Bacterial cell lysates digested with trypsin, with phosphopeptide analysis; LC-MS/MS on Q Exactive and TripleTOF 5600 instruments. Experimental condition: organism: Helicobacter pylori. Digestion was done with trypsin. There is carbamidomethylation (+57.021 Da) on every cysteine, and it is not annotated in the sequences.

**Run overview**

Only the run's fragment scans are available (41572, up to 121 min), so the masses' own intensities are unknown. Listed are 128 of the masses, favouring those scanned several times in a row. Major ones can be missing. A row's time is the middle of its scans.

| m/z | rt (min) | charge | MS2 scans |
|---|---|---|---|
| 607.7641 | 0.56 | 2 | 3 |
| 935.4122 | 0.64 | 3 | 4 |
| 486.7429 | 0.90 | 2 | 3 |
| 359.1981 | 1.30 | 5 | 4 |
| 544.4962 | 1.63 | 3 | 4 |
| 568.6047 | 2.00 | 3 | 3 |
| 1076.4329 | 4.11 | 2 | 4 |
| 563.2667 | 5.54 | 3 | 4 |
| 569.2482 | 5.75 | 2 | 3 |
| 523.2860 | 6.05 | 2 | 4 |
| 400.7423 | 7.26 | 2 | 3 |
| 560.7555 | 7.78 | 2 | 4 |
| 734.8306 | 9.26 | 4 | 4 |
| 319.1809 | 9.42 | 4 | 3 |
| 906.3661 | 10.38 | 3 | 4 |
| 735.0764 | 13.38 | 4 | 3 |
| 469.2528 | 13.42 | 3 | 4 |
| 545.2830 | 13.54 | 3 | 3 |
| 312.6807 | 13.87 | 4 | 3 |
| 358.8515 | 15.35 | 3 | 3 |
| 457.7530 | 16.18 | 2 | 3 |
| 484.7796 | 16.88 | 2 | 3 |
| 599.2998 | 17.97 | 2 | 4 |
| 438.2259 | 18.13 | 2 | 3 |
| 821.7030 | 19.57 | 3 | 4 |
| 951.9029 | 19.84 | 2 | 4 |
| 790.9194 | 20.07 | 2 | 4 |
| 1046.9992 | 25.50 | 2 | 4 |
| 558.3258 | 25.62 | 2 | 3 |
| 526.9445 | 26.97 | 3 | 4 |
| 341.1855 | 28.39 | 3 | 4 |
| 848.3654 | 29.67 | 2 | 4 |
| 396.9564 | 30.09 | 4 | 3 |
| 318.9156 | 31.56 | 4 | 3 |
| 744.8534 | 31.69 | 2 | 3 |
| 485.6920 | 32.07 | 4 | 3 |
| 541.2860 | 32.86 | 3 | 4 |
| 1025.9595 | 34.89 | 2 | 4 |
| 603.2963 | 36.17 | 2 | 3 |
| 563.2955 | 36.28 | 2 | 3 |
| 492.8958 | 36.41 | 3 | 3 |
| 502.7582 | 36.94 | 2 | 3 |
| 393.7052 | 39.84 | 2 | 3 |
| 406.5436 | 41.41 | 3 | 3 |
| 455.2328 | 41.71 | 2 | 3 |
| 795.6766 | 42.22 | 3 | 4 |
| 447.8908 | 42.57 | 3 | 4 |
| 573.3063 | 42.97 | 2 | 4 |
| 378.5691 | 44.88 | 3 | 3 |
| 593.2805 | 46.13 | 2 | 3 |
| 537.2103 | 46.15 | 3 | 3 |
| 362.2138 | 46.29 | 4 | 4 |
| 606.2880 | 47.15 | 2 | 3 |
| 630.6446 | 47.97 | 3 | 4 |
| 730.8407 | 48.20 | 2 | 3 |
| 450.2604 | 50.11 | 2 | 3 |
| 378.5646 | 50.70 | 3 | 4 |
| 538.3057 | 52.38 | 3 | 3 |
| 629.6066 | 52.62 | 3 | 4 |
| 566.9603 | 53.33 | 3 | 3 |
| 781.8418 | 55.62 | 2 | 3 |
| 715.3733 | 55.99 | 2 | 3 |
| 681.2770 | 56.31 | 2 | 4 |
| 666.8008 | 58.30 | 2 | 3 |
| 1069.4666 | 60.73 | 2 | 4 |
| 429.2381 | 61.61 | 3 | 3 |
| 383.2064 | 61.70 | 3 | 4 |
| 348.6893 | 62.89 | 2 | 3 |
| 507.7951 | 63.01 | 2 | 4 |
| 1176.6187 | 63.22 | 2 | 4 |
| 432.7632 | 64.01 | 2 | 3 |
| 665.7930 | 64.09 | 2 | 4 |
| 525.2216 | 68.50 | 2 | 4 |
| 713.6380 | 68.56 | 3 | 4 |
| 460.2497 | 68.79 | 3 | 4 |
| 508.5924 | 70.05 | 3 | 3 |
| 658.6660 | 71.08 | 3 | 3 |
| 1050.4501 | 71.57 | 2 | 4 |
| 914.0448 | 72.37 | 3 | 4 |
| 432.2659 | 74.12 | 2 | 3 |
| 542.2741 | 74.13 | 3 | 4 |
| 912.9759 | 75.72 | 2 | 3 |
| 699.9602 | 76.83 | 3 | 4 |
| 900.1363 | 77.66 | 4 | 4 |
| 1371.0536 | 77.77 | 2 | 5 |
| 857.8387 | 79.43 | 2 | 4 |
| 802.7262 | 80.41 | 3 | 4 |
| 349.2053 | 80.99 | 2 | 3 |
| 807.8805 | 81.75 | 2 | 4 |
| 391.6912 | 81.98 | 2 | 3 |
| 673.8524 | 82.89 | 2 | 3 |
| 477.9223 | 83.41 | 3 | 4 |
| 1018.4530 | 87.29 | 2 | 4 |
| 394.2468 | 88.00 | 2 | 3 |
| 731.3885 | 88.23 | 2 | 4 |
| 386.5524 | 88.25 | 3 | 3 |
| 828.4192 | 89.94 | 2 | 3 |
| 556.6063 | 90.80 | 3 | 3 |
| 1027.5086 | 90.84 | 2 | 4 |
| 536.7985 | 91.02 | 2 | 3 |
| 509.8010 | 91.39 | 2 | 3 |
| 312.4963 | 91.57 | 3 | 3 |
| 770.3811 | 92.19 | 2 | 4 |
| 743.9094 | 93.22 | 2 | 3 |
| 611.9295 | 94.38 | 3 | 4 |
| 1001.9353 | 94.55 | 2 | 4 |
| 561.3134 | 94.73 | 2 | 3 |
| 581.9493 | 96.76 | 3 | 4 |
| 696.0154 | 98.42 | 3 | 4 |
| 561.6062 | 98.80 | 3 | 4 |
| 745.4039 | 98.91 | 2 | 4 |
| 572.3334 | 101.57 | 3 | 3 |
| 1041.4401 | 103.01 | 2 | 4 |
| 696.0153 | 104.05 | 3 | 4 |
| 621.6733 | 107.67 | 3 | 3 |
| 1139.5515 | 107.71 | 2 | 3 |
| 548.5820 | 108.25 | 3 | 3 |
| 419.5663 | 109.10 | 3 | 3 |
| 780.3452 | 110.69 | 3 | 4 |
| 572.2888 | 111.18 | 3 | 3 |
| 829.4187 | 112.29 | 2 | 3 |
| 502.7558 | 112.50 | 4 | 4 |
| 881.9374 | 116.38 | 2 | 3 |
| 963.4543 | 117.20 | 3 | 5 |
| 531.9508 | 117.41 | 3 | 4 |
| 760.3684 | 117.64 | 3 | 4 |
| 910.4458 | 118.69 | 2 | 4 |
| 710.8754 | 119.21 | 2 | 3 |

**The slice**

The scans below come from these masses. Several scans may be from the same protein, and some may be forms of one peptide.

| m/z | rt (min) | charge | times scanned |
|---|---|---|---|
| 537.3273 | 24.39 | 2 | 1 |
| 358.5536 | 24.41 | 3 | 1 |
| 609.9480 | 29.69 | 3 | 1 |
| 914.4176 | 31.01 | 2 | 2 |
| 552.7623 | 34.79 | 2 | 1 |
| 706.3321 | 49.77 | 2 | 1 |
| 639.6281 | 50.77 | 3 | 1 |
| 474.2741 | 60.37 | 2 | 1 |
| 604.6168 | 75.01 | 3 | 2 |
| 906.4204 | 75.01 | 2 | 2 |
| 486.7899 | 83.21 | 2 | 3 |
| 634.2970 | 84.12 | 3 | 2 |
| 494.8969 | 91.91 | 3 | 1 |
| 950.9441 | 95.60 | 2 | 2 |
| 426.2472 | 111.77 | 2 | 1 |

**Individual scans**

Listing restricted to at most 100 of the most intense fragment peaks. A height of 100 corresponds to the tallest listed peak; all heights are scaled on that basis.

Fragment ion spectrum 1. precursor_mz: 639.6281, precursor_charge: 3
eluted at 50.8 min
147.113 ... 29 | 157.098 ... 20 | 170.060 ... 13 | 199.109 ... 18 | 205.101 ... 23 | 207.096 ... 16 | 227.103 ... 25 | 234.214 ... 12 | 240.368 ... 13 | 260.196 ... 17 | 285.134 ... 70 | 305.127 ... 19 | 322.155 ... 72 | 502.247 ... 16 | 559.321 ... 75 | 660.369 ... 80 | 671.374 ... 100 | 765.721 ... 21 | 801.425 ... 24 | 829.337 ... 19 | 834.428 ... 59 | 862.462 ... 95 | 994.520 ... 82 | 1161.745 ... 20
Suggested sequence: IGM[+15.9949]M[+15.9949]GYGSPETTTGGNALK
Estimated confidence: probable, 90%
From: Protein RecA (recA, P42445)
Annotated peaks:
  147.113 y1
  260.196 y2
  559.321 y6
  660.369 y7
  862.462 y9

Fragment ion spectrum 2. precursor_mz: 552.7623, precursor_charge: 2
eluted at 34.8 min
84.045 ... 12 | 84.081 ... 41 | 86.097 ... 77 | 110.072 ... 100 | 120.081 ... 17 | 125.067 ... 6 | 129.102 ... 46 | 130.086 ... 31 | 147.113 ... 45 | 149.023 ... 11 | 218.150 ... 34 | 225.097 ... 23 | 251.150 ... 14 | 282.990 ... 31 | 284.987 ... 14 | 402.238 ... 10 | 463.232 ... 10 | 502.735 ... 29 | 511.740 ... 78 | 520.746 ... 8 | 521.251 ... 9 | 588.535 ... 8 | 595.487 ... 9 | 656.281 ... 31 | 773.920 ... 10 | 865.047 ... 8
Suggested sequence: no peptide assigned

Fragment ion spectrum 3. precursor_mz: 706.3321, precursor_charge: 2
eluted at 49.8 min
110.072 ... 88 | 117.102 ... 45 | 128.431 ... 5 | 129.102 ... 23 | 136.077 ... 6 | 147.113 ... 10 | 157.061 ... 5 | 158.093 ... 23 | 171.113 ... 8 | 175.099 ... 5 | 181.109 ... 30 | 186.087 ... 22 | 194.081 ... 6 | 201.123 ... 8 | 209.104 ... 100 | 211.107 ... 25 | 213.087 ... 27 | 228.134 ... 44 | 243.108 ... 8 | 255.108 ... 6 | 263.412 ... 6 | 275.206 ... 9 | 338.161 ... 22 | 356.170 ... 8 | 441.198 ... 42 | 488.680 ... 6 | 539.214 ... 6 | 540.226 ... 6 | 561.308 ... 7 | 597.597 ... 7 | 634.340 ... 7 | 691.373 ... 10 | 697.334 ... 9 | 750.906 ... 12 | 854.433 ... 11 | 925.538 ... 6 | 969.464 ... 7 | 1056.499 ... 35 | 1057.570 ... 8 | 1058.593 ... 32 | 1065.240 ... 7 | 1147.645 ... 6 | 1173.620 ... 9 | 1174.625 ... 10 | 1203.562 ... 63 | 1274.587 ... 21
Suggested sequence: HAFSDYGVSTATR
Estimated confidence: confident, 99%
From: R.Pab1 family restriction endonuclease (F7218_06130, A0A7K1P137)
Annotated peaks:
  634.340 y6
  691.373 y7
  854.433 y8
  969.464 y9
  1056.499 y10
  1203.562 y11
  1274.587 y12
  209.104 b2
  356.170 b3
  158.093 y1-NH3
  338.161 b3-H2O
  540.226 b5-H2O
  181.109 a2
  697.334 precursor-H2O^2
  110.072 Imm-H
  136.077 Imm-Y

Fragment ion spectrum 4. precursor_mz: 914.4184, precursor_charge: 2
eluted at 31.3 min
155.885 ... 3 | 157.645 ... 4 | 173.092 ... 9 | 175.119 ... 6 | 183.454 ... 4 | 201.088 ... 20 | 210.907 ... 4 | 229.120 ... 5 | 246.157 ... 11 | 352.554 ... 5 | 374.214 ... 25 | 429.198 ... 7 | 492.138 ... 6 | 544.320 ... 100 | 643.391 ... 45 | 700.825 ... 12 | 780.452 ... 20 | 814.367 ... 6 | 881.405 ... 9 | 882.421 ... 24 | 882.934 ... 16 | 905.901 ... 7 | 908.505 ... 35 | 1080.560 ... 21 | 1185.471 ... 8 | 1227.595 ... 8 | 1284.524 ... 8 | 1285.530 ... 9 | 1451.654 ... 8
Suggested sequence: AEIDGDM[+15.9949]GDQHVGLQAR
Estimated confidence: confident, 99%
From: Protein RecA (recA, P42445)
Annotated peaks:
  175.119 y1
  246.157 y2
  374.214 y3
  544.320 y5
  643.391 y6
  780.452 y7
  908.505 y8
  1080.560 y10
  1227.595 y11
  814.367 y15^2
  201.088 b2
  429.198 b4
  1185.471 b11
  1284.524 b12
  173.092 a2
  882.421 precursor-CH4SO^2
  905.901 precursor-NH3^2
  229.120 ID internal
  1285.530 b12 13C

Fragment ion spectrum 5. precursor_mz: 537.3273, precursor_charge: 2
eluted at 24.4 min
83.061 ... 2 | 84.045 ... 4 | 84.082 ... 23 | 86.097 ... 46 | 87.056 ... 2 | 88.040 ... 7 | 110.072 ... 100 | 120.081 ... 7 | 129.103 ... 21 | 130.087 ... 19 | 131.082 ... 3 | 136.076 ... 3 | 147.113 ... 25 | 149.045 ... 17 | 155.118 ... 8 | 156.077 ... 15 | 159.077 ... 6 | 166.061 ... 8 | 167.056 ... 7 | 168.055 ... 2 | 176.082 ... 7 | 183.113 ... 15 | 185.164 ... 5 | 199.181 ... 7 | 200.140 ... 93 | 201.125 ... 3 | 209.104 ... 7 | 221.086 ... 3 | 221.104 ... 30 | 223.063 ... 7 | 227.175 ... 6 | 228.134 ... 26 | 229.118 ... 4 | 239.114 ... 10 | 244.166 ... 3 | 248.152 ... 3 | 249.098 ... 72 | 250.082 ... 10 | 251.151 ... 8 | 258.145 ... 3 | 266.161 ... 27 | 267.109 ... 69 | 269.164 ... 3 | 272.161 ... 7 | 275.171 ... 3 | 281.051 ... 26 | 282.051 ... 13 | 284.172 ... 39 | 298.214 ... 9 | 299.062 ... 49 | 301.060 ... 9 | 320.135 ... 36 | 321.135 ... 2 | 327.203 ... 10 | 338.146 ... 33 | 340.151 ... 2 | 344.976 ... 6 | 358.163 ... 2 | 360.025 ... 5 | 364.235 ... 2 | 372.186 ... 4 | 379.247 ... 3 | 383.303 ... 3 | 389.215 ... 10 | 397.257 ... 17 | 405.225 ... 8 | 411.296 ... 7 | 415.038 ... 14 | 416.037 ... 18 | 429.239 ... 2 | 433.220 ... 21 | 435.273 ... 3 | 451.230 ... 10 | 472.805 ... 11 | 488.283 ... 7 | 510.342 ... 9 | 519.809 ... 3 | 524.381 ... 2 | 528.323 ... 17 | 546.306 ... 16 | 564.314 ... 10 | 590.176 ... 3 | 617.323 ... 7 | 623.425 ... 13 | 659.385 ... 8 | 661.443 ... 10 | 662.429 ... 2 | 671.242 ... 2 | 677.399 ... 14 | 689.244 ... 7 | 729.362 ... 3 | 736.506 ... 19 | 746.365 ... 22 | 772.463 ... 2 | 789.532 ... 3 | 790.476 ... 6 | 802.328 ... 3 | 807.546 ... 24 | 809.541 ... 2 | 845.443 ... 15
Suggested sequence: EHALLIIHK
Estimated confidence: confident, 99%
From: R.Pab1 family restriction endonuclease (F7218_06130, A0A7K1P137)
Annotated peaks:
  147.113 y1
  284.172 y2
  397.257 y3
  510.342 y4
  623.425 y5
  736.506 y6
  807.546 y7
  472.805 y8^2
  267.109 b2
  338.146 b3
  451.230 b4
  564.314 b5
  677.399 b6
  790.476 b7
  129.103 y1-H2O
  130.087 y1-NH3
  266.161 y2-H2O
  379.247 y3-H2O
  249.098 b2-H2O
  320.135 b3-H2O
  433.220 b4-H2O
  546.306 b5-H2O
  659.385 b6-H2O
  239.114 a2
  528.323 precursor-H2O^2
  199.181 LL-CO internal
  209.104 HA internal
  227.175 LL internal
  251.151 IH internal
  298.214 ALL internal
  364.235 IIH internal
  411.296 ALLI internal
  435.273 HALL internal
  84.045 Imm-E-H2O
  84.082 Imm-K-NH3
  86.097 Imm-L/I
  110.072 Imm-H
Apparently also in the isolation window: NLVEEVNQK [z=2] - b2 228.134, y2 275.171, b3 327.203, y3 389.215, y4 488.283, y5 617.323, y6 746.365

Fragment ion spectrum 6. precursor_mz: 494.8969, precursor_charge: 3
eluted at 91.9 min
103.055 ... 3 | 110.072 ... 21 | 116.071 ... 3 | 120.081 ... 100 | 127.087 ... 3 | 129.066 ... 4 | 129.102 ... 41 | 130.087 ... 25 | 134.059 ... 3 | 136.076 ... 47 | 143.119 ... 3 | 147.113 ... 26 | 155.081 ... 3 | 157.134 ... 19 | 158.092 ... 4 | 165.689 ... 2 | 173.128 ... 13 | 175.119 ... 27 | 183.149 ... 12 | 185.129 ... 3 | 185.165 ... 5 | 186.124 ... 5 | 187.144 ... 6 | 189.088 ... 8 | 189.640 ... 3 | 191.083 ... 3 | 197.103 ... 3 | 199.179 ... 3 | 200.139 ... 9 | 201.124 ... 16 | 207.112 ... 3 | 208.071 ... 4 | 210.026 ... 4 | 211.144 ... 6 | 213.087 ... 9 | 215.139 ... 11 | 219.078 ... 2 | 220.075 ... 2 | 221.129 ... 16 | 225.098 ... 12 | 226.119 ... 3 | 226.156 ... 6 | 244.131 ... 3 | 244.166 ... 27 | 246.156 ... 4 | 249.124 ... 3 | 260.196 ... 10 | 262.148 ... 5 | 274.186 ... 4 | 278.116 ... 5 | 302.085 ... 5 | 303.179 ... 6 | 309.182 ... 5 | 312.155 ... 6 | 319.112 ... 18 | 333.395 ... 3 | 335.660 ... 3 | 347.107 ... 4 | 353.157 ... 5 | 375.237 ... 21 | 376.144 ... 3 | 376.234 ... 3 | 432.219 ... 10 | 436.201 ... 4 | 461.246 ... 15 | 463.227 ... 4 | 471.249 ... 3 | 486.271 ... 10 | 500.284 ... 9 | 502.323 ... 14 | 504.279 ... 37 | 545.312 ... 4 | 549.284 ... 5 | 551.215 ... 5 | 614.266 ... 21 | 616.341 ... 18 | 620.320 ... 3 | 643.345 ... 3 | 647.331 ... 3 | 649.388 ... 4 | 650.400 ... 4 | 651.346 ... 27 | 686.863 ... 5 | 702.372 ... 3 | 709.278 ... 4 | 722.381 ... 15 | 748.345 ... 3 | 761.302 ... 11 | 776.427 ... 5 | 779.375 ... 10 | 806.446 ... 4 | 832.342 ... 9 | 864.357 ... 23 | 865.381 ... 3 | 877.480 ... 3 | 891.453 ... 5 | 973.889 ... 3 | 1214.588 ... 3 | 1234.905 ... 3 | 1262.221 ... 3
Suggested sequence: SHQFGGM[+15.9949]AFELSR
Estimated confidence: confident, 99%
From: R.Pab1 family restriction endonuclease (F7218_06130, A0A7K1P137)
Annotated peaks:
  175.119 y1
  262.148 y2
  375.237 y3
  504.279 y4
  651.346 y5
  722.381 y6
  225.098 b2
  353.157 b3
  614.266 b6
  761.302 b7
  832.342 b8
  158.092 y1-NH3
  486.271 y4-H2O
  244.131 y4-NH3^2
  197.103 a2
  110.072 Imm-H
  120.081 Imm-F

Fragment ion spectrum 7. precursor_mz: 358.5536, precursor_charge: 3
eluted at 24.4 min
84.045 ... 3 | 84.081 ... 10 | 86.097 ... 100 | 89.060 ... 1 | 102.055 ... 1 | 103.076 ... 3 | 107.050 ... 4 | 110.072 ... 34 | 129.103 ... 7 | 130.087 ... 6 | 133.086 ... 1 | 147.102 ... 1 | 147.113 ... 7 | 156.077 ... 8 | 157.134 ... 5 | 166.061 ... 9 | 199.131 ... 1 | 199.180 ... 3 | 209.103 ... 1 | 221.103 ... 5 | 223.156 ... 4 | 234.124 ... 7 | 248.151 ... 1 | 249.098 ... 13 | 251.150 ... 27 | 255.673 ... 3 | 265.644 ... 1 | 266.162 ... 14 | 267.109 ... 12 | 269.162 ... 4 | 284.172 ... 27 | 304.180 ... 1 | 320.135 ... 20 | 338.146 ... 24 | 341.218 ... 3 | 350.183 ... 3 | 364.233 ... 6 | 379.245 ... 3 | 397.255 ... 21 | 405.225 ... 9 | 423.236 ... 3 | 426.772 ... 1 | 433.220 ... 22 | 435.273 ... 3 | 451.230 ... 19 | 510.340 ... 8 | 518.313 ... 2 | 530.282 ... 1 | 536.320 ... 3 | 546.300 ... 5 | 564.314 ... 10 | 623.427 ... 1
The same neutral mass as scan 5, at another charge and at about the same time. Shared peaks include that scan's b3, b4, b5, y1, y2, y3, y4 and y5.
Suggested sequence: EHALLIIHK
Estimated confidence: confident, 99%
From: R.Pab1 family restriction endonuclease (F7218_06130, A0A7K1P137)
Annotated peaks:
  147.113 y1
  284.172 y2
  397.255 y3
  199.131 y3^2
  510.340 y4
  255.673 y4^2
  623.427 y5
  267.109 b2
  338.146 b3
  451.230 b4
  564.314 b5
  129.103 y1-H2O
  130.087 y1-NH3
  266.162 y2-H2O
  379.245 y3-H2O
  249.098 b2-H2O
  320.135 b3-H2O
  433.220 b4-H2O
  546.300 b5-H2O
  102.055 a1
  423.236 a4
  536.320 a5
  209.103 HA internal
  223.156 IH-CO internal
  251.150 IH internal
  364.233 IIH internal
  435.273 HALL internal
  84.045 Imm-E-H2O
  84.081 Imm-K-NH3
  86.097 Imm-L/I
  110.072 Imm-H

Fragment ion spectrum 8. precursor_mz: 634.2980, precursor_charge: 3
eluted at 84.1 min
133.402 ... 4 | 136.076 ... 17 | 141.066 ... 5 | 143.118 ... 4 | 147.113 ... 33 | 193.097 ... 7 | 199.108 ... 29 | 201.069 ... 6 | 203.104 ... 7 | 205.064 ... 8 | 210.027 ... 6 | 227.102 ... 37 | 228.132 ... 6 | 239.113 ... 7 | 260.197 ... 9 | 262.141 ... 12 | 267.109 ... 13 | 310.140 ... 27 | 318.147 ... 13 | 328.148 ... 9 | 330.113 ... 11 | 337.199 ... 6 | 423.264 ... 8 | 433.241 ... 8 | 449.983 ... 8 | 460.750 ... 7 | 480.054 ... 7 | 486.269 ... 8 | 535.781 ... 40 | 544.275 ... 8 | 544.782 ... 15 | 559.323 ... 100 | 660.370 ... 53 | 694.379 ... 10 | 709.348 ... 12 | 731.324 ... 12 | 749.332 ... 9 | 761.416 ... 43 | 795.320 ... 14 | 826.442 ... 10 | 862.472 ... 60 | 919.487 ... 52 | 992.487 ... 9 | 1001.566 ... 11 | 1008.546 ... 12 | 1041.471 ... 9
Against scan 1, the neutral mass is about 15.99 Da lighter. The peaks in common include that scan's y1, y2, y6, y7 and y9.
Suggested sequence: IGM[+15.9949]MGYGSPETTTGGNALK
Estimated confidence: likely, 80%
Lower-ranked matches: IGMM[+15.9949]GYGSPETTTGGNALK (unlikely, 5%)
These differ only in where the modification sits.
From: Protein RecA (recA, P42445)
Annotated peaks, assuming the first:
  147.113 y1
  260.197 y2
  559.323 y6
  660.370 y7
  761.416 y8
  862.472 y9
  544.782 y11^2
  318.147 b3
  535.781 y11-H2O^2
  749.332 b8-CH4SO
  795.320 b8-H2O
  143.118 a2
  199.108 PE-CO internal
  203.104 TT internal
  205.064 GM[+15.9949] internal
  227.102 PE internal
  310.140 PET-H2O internal
  328.148 PET internal
  136.076 Imm-Y

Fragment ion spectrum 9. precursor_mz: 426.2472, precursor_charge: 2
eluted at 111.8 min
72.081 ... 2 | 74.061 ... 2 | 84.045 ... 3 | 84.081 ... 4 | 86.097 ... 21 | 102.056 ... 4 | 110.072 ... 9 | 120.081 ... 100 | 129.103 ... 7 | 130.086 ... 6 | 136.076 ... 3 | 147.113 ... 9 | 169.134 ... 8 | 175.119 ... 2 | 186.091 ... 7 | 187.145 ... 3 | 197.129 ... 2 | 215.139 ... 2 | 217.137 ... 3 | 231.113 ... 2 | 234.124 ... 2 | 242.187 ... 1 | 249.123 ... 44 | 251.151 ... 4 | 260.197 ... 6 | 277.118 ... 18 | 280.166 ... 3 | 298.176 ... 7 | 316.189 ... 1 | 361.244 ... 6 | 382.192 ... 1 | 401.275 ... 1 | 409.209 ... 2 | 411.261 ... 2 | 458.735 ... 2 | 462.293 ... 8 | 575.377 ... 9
Suggested sequence: FELTTLK
Estimated confidence: confident, 99%
From: R.Pab1 family restriction endonuclease (F7218_06130, A0A7K1P137)
Annotated peaks:
  147.113 y1
  260.197 y2
  361.244 y3
  462.293 y4
  575.377 y5
  277.118 b2
  129.103 y1-H2O
  130.086 y1-NH3
  242.187 y2-H2O
  249.123 a2
  187.145 LT-CO internal
  197.129 LT-H2O internal
  215.139 LT internal
  298.176 LTT-H2O internal
  316.189 LTT internal
  74.061 Imm-T
  84.045 Imm-E-H2O
  84.081 Imm-K-NH3
  86.097 Imm-L/I
  102.056 Imm-E
  120.081 Imm-F

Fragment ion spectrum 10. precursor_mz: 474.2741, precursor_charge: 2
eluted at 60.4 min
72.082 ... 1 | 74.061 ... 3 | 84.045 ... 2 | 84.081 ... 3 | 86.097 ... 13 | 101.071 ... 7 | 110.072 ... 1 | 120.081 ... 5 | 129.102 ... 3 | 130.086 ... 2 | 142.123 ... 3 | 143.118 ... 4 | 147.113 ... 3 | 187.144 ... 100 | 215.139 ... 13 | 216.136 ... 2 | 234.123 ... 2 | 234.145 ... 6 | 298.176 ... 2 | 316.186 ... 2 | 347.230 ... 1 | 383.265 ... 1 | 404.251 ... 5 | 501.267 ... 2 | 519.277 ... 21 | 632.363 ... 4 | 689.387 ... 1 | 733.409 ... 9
Suggested sequence: LTTLKDEK
Estimated confidence: probable, 95%
From: a variant or close relative of R.Pab1 family restriction endonuclease (F7218_06130, A0A7K1P137)
Annotated peaks:
  147.113 y1
  519.277 y4
  632.363 y5
  733.409 y6
  215.139 b2
  316.186 b3
  129.102 y1-H2O
  130.086 y1-NH3
  501.267 y4-H2O
  298.176 b3-H2O
  187.144 a2
  74.061 Imm-T
  84.045 Imm-E-H2O
  84.081 Imm-K-NH3
  86.097 Imm-L/I

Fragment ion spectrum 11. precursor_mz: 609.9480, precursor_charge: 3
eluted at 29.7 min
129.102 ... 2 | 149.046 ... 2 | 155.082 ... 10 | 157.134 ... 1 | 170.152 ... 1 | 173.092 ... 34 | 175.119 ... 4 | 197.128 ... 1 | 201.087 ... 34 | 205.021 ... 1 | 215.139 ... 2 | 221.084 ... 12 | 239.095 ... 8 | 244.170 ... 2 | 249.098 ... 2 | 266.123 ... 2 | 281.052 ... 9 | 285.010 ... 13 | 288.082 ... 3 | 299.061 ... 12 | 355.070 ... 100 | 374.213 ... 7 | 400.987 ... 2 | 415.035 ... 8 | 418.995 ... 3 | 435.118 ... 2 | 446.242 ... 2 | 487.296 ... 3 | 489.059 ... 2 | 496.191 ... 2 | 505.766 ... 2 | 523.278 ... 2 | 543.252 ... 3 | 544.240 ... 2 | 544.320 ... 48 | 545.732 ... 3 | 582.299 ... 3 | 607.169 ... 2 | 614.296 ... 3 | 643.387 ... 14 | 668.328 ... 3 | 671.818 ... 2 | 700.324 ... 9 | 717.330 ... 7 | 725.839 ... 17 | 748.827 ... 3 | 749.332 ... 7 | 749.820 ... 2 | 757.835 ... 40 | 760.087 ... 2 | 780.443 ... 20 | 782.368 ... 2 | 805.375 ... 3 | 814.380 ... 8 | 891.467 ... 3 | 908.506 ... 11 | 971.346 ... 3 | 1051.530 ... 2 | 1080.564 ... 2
Same neutral mass as scan 4, at another charge, but 2 min earlier. The peaks in common include that scan's y1, y3, y5, y6, y7, y8, y10 and y15^2.
Suggested sequence: AEIDGDM[+15.9949]GDQHVGLQAR
Estimated confidence: confident, 99%
From: Protein RecA (recA, P42445)
Annotated peaks:
  175.119 y1
  374.213 y3
  487.296 y4
  544.320 y5
  643.387 y6
  780.443 y7
  908.506 y8
  1080.564 y10
  614.296 y11^2
  671.818 y12^2
  700.324 y13^2
  757.835 y14^2
  814.380 y15^2
  543.252 y15^3
  201.087 b2
  891.467 y8-NH3
  446.242 y8-NH3^2
  582.299 y11-CH4SO^2
  668.328 y13-CH4SO^2
  725.839 y14-CH4SO^2
  748.827 y14-H2O^2
  749.332 y14-NH3^2
  805.375 y15-H2O^2
  173.092 a2
  266.123 QH internal
  288.082 DGD internal
  435.118 DGDM[+15.9949] internal

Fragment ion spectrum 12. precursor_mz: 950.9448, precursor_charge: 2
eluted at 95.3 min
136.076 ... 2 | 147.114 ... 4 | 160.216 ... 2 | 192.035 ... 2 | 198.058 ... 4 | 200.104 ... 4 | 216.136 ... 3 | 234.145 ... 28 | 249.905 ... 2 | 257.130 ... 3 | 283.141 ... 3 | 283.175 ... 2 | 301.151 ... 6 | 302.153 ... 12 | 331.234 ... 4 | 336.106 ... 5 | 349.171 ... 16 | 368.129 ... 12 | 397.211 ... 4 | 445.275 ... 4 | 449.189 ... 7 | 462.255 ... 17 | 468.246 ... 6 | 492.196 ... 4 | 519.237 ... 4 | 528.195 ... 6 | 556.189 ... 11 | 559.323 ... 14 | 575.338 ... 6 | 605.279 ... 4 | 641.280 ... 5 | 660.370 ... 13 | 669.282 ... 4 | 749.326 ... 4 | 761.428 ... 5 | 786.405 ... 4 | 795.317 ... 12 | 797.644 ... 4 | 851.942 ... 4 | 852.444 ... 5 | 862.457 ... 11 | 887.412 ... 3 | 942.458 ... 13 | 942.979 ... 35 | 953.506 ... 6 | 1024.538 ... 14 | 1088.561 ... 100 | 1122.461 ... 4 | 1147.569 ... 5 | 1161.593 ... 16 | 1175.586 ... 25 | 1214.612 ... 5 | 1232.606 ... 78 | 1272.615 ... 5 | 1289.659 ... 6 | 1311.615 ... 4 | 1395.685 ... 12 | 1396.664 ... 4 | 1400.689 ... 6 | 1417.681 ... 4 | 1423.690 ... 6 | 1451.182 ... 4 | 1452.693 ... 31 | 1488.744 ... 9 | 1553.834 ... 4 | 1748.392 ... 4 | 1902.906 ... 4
Against scan 1, the neutral mass is about 15.99 Da lighter. The peaks in common include scan 1's y1, y6, y7 and y9.
Suggested sequence: IGMM[+15.9949]GYGSPETTTGGNALK
Estimated confidence: probable, 95%
From: Protein RecA (recA, P42445)
Annotated peaks:
  147.114 y1
  331.234 y3
  445.275 y4
  559.323 y6
  660.370 y7
  761.428 y8
  862.457 y9
  1088.561 y11
  1175.586 y12
  1232.606 y13
  1395.685 y14
  1452.693 y15
  302.153 b3
  449.189 b4
  669.282 b6
  1214.612 y13-H2O
  605.279 b6-CH4SO
  749.326 b8-CH4SO
  795.317 b8-H2O
  1122.461 b11-H2O
  641.280 a6
  336.106 GMM[+15.9949] internal
  368.129 M[+15.9949]GY internal
  136.076 Imm-Y
Apparently also in the isolation window: QATLAQQHATNYLLDSK [z=2] - b2 200.104, y2 234.145, b3 301.151, y3 349.171, y4 462.255, y5 575.338, y7 852.444, y9 1024.538, y10 1161.593, y13 1488.744

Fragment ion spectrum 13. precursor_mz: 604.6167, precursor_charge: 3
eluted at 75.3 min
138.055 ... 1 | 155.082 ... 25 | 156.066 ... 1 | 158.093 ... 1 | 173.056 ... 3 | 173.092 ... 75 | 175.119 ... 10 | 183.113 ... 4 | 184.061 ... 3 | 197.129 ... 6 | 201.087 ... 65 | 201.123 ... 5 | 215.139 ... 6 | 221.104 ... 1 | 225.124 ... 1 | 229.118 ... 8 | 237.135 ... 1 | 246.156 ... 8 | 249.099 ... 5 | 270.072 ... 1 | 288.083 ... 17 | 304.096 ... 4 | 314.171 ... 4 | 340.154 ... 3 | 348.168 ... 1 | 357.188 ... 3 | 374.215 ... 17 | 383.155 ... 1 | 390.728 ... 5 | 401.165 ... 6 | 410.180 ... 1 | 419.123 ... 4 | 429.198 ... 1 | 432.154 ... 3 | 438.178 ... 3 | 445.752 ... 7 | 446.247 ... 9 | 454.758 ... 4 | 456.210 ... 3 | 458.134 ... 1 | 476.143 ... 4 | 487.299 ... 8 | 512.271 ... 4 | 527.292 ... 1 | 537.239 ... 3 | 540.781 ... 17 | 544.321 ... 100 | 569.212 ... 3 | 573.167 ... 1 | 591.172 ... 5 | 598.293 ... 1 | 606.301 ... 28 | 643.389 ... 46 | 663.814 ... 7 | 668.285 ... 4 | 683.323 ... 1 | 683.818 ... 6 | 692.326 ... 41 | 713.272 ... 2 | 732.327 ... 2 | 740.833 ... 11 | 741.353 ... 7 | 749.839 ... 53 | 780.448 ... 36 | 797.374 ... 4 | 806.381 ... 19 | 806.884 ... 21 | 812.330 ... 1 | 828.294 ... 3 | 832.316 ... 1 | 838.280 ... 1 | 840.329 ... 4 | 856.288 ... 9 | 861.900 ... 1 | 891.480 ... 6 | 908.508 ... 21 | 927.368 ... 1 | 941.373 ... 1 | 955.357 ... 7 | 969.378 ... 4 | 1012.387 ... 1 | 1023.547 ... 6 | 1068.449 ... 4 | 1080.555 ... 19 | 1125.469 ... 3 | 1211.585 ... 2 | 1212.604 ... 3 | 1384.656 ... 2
Against scan 11, the neutral mass is about 15.99 Da lighter. The peaks in common include that scan's y1, y3, y4, y5, y6, y7, y8 and y10. Moved by the same mass, divided by the ion's charge: scan 11's y11^2 to 606.301, y12^2 to 663.814, y13^2 to 692.326, y14^2 to 749.839, y15^2 to 806.381.
Suggested sequence: AEIDGDMGDQHVGLQAR
Estimated confidence: confident, 99%
From: Protein RecA (recA, P42445)
Annotated peaks:
  175.119 y1
  246.156 y2
  374.215 y3
  487.299 y4
  544.321 y5
  643.389 y6
  780.448 y7
  390.728 y7^2
  908.508 y8
  454.758 y8^2
  512.271 y9^2
  1080.555 y10
  540.781 y10^2
  1211.585 y11
  606.301 y11^2
  663.814 y12^2
  692.326 y13^2
  749.839 y14^2
  806.381 y15^2
  201.087 b2
  314.171 b3
  429.198 b4
  158.093 y1-NH3
  357.188 y3-NH3
  527.292 y5-NH3
  891.480 y8-NH3
  446.247 y8-NH3^2
  683.323 y13-H2O^2
  683.818 y13-NH3^2
  740.833 y14-H2O^2
  797.374 y15-H2O^2
  861.900 y16-H2O^2
  173.092 a2
  173.056 DG internal
  201.123 ID-CO internal
  229.118 ID internal
  237.135 HV internal
  288.083 DGD internal
  304.096 GDM internal
  401.165 IDGD internal
  419.123 DGDM internal
  432.154 MGDQ internal
  806.884 y15^2 13C

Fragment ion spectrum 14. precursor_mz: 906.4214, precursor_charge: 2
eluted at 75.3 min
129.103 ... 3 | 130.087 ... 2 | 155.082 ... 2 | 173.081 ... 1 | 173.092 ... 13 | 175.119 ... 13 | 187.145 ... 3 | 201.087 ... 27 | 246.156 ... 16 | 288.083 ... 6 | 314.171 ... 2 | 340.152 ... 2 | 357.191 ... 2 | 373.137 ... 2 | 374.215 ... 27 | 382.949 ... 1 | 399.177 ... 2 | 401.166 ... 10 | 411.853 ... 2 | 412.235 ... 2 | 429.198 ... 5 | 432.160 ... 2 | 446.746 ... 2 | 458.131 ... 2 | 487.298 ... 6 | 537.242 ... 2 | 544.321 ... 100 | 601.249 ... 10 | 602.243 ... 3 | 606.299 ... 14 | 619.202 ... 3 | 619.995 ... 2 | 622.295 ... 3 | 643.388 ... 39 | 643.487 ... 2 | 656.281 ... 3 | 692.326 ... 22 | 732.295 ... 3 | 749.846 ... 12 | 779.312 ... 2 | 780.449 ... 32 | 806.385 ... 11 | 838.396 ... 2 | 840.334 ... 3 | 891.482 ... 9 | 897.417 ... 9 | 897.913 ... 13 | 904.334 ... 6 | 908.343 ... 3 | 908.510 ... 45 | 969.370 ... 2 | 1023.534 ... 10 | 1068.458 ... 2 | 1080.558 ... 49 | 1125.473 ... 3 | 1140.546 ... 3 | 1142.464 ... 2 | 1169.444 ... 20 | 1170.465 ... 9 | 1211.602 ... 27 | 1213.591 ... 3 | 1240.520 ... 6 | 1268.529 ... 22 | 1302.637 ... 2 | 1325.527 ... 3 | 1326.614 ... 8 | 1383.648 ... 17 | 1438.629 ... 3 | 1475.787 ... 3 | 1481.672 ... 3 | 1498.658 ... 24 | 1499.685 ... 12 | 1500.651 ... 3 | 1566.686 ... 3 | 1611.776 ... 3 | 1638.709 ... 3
The same neutral mass as scan 13, in a different charge state and at about the same time. Recurring here: that scan's y7, y8, y10, y11, y11^2, y13^2, y14^2 and y15^2.
Suggested sequence: AEIDGDMGDQHVGLQAR
Estimated confidence: confident, 99%
From: Protein RecA (recA, P42445)
Annotated peaks:
  175.119 y1
  246.156 y2
  374.215 y3
  487.298 y4
  544.321 y5
  643.388 y6
  780.449 y7
  908.510 y8
  1023.534 y9
  1080.558 y10
  1211.602 y11
  606.299 y11^2
  1326.614 y12
  1383.648 y13
  692.326 y13^2
  1498.658 y14
  749.846 y14^2
  1611.776 y15
  806.385 y15^2
  201.087 b2
  314.171 b3
  429.198 b4
  601.249 b6
  732.295 b7
  904.334 b9
  1169.444 b11
  1268.529 b12
  1325.527 b13
  1438.629 b14
  1566.686 b15
  357.191 y3-NH3
  891.482 y8-NH3
  173.092 a2
  1240.520 a12
  897.417 precursor-H2O^2
  897.913 precursor-NH3^2
  288.083 DGD internal
  401.166 IDGD internal

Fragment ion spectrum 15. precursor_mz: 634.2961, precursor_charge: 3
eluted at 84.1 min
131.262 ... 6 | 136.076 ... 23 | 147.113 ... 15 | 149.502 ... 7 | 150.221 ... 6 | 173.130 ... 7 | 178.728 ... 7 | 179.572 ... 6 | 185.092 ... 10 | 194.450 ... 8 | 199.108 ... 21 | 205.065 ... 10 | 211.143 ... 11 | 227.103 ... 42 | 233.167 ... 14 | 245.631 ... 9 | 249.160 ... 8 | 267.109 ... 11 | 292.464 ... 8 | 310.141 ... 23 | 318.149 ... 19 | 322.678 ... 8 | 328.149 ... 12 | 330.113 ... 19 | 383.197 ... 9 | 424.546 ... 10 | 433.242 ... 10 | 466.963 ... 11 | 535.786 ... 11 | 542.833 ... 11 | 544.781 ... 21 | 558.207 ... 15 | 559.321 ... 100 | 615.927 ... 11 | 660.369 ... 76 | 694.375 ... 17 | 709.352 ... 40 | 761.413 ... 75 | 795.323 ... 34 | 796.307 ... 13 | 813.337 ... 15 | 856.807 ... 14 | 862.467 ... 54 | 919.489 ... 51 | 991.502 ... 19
The same neutral mass as scan 12, at another charge, but 11 min earlier. A modification may sit on another residue here, which would move the fragments between the two sites. Shared peaks include that scan's y1, y6, y7, y8 and y9.
Suggested sequence: IGM[+15.9949]MGYGSPETTTGGNALK
Estimated confidence: probable, 85%
Lower-ranked matches: IGMM[+15.9949]GYGSPETTTGGNALK (unlikely, 5%)
These differ only in where the modification sits.
From: Protein RecA (recA, P42445)
Annotated peaks, assuming the first:
  147.113 y1
  559.321 y6
  660.369 y7
  761.413 y8
  862.467 y9
  991.502 y10
  544.781 y11^2
  318.149 b3
  813.337 b8
  535.786 y11-H2O^2
  795.323 b8-H2O
  185.092 SP internal
  199.108 PE-CO internal
  205.065 GM[+15.9949] internal
  227.103 PE internal
  310.141 PET-H2O internal
  328.149 PET internal
  136.076 Imm-Y

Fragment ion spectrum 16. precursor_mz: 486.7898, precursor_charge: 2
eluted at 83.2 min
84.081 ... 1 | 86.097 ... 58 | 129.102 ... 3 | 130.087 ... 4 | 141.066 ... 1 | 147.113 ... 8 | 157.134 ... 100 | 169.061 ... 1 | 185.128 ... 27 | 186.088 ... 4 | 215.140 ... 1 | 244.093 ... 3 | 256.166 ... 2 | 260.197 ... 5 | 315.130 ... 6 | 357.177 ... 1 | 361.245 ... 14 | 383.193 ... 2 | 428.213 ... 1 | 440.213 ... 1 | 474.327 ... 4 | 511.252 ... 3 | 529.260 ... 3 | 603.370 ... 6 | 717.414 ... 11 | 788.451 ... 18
Suggested sequence: ALANEITLK
Estimated confidence: confident, 99%
From: a variant or close relative of Protein RecA (recA, P42445)
Annotated peaks:
  147.113 y1
  260.197 y2
  361.245 y3
  474.327 y4
  603.370 y5
  717.414 y6
  788.451 y7
  185.128 b2
  256.166 b3
  129.102 y1-H2O
  130.087 y1-NH3
  157.134 a2
  186.088 AN internal
  215.140 IT internal
  244.093 NE internal
  315.130 ANE internal
  357.177 NEI internal
  428.213 LANE internal
  84.081 Imm-K-NH3
  86.097 Imm-L/I

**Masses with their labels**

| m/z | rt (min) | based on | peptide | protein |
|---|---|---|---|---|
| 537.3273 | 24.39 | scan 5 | EHALLIIHK | R.Pab1 family restriction endonuclease (A0A7K1P137) |
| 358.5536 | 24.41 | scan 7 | EHALLIIHK | R.Pab1 family restriction endonuclease (A0A7K1P137) |
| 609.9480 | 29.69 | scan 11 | AEIDGDM[+15.9949]GDQHVGLQAR | recA |
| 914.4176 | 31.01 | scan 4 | AEIDGDM[+15.9949]GDQHVGLQAR | recA |
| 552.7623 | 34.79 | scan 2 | unknown | - |
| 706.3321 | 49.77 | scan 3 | HAFSDYGVSTATR | R.Pab1 family restriction endonuclease (A0A7K1P137) |
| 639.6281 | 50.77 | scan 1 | IGM[+15.9949]M[+15.9949]GYGSPETTTGGNALK | recA |
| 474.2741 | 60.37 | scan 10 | LTTLKDEK | a variant or close relative of R.Pab1 family restriction endonuclease (A0A7K1P137) |
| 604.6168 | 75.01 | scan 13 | AEIDGDMGDQHVGLQAR | recA |
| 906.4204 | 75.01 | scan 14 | AEIDGDMGDQHVGLQAR | recA |
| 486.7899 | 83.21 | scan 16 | ALANEITLK | a variant or close relative of recA |
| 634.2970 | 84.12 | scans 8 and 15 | IGM[+15.9949]MGYGSPETTTGGNALK (site uncertain) | recA |
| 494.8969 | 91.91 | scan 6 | SHQFGGM[+15.9949]AFELSR | R.Pab1 family restriction endonuclease (A0A7K1P137) |
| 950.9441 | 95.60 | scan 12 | IGMM[+15.9949]GYGSPETTTGGNALK | recA |
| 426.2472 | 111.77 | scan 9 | FELTTLK | R.Pab1 family restriction endonuclease (A0A7K1P137) |

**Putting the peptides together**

- Scans 1, 4, 8, 11, 12, 13, 14, 15 and 16: 3 peptides of Protein RecA (recA, P42445) or of its close relatives.
- Scans 3, 5, 6, 7, 9 and 10: 5 peptides of R.Pab1 family restriction endonuclease (F7218_06130, A0A7K1P137) or of its close relatives.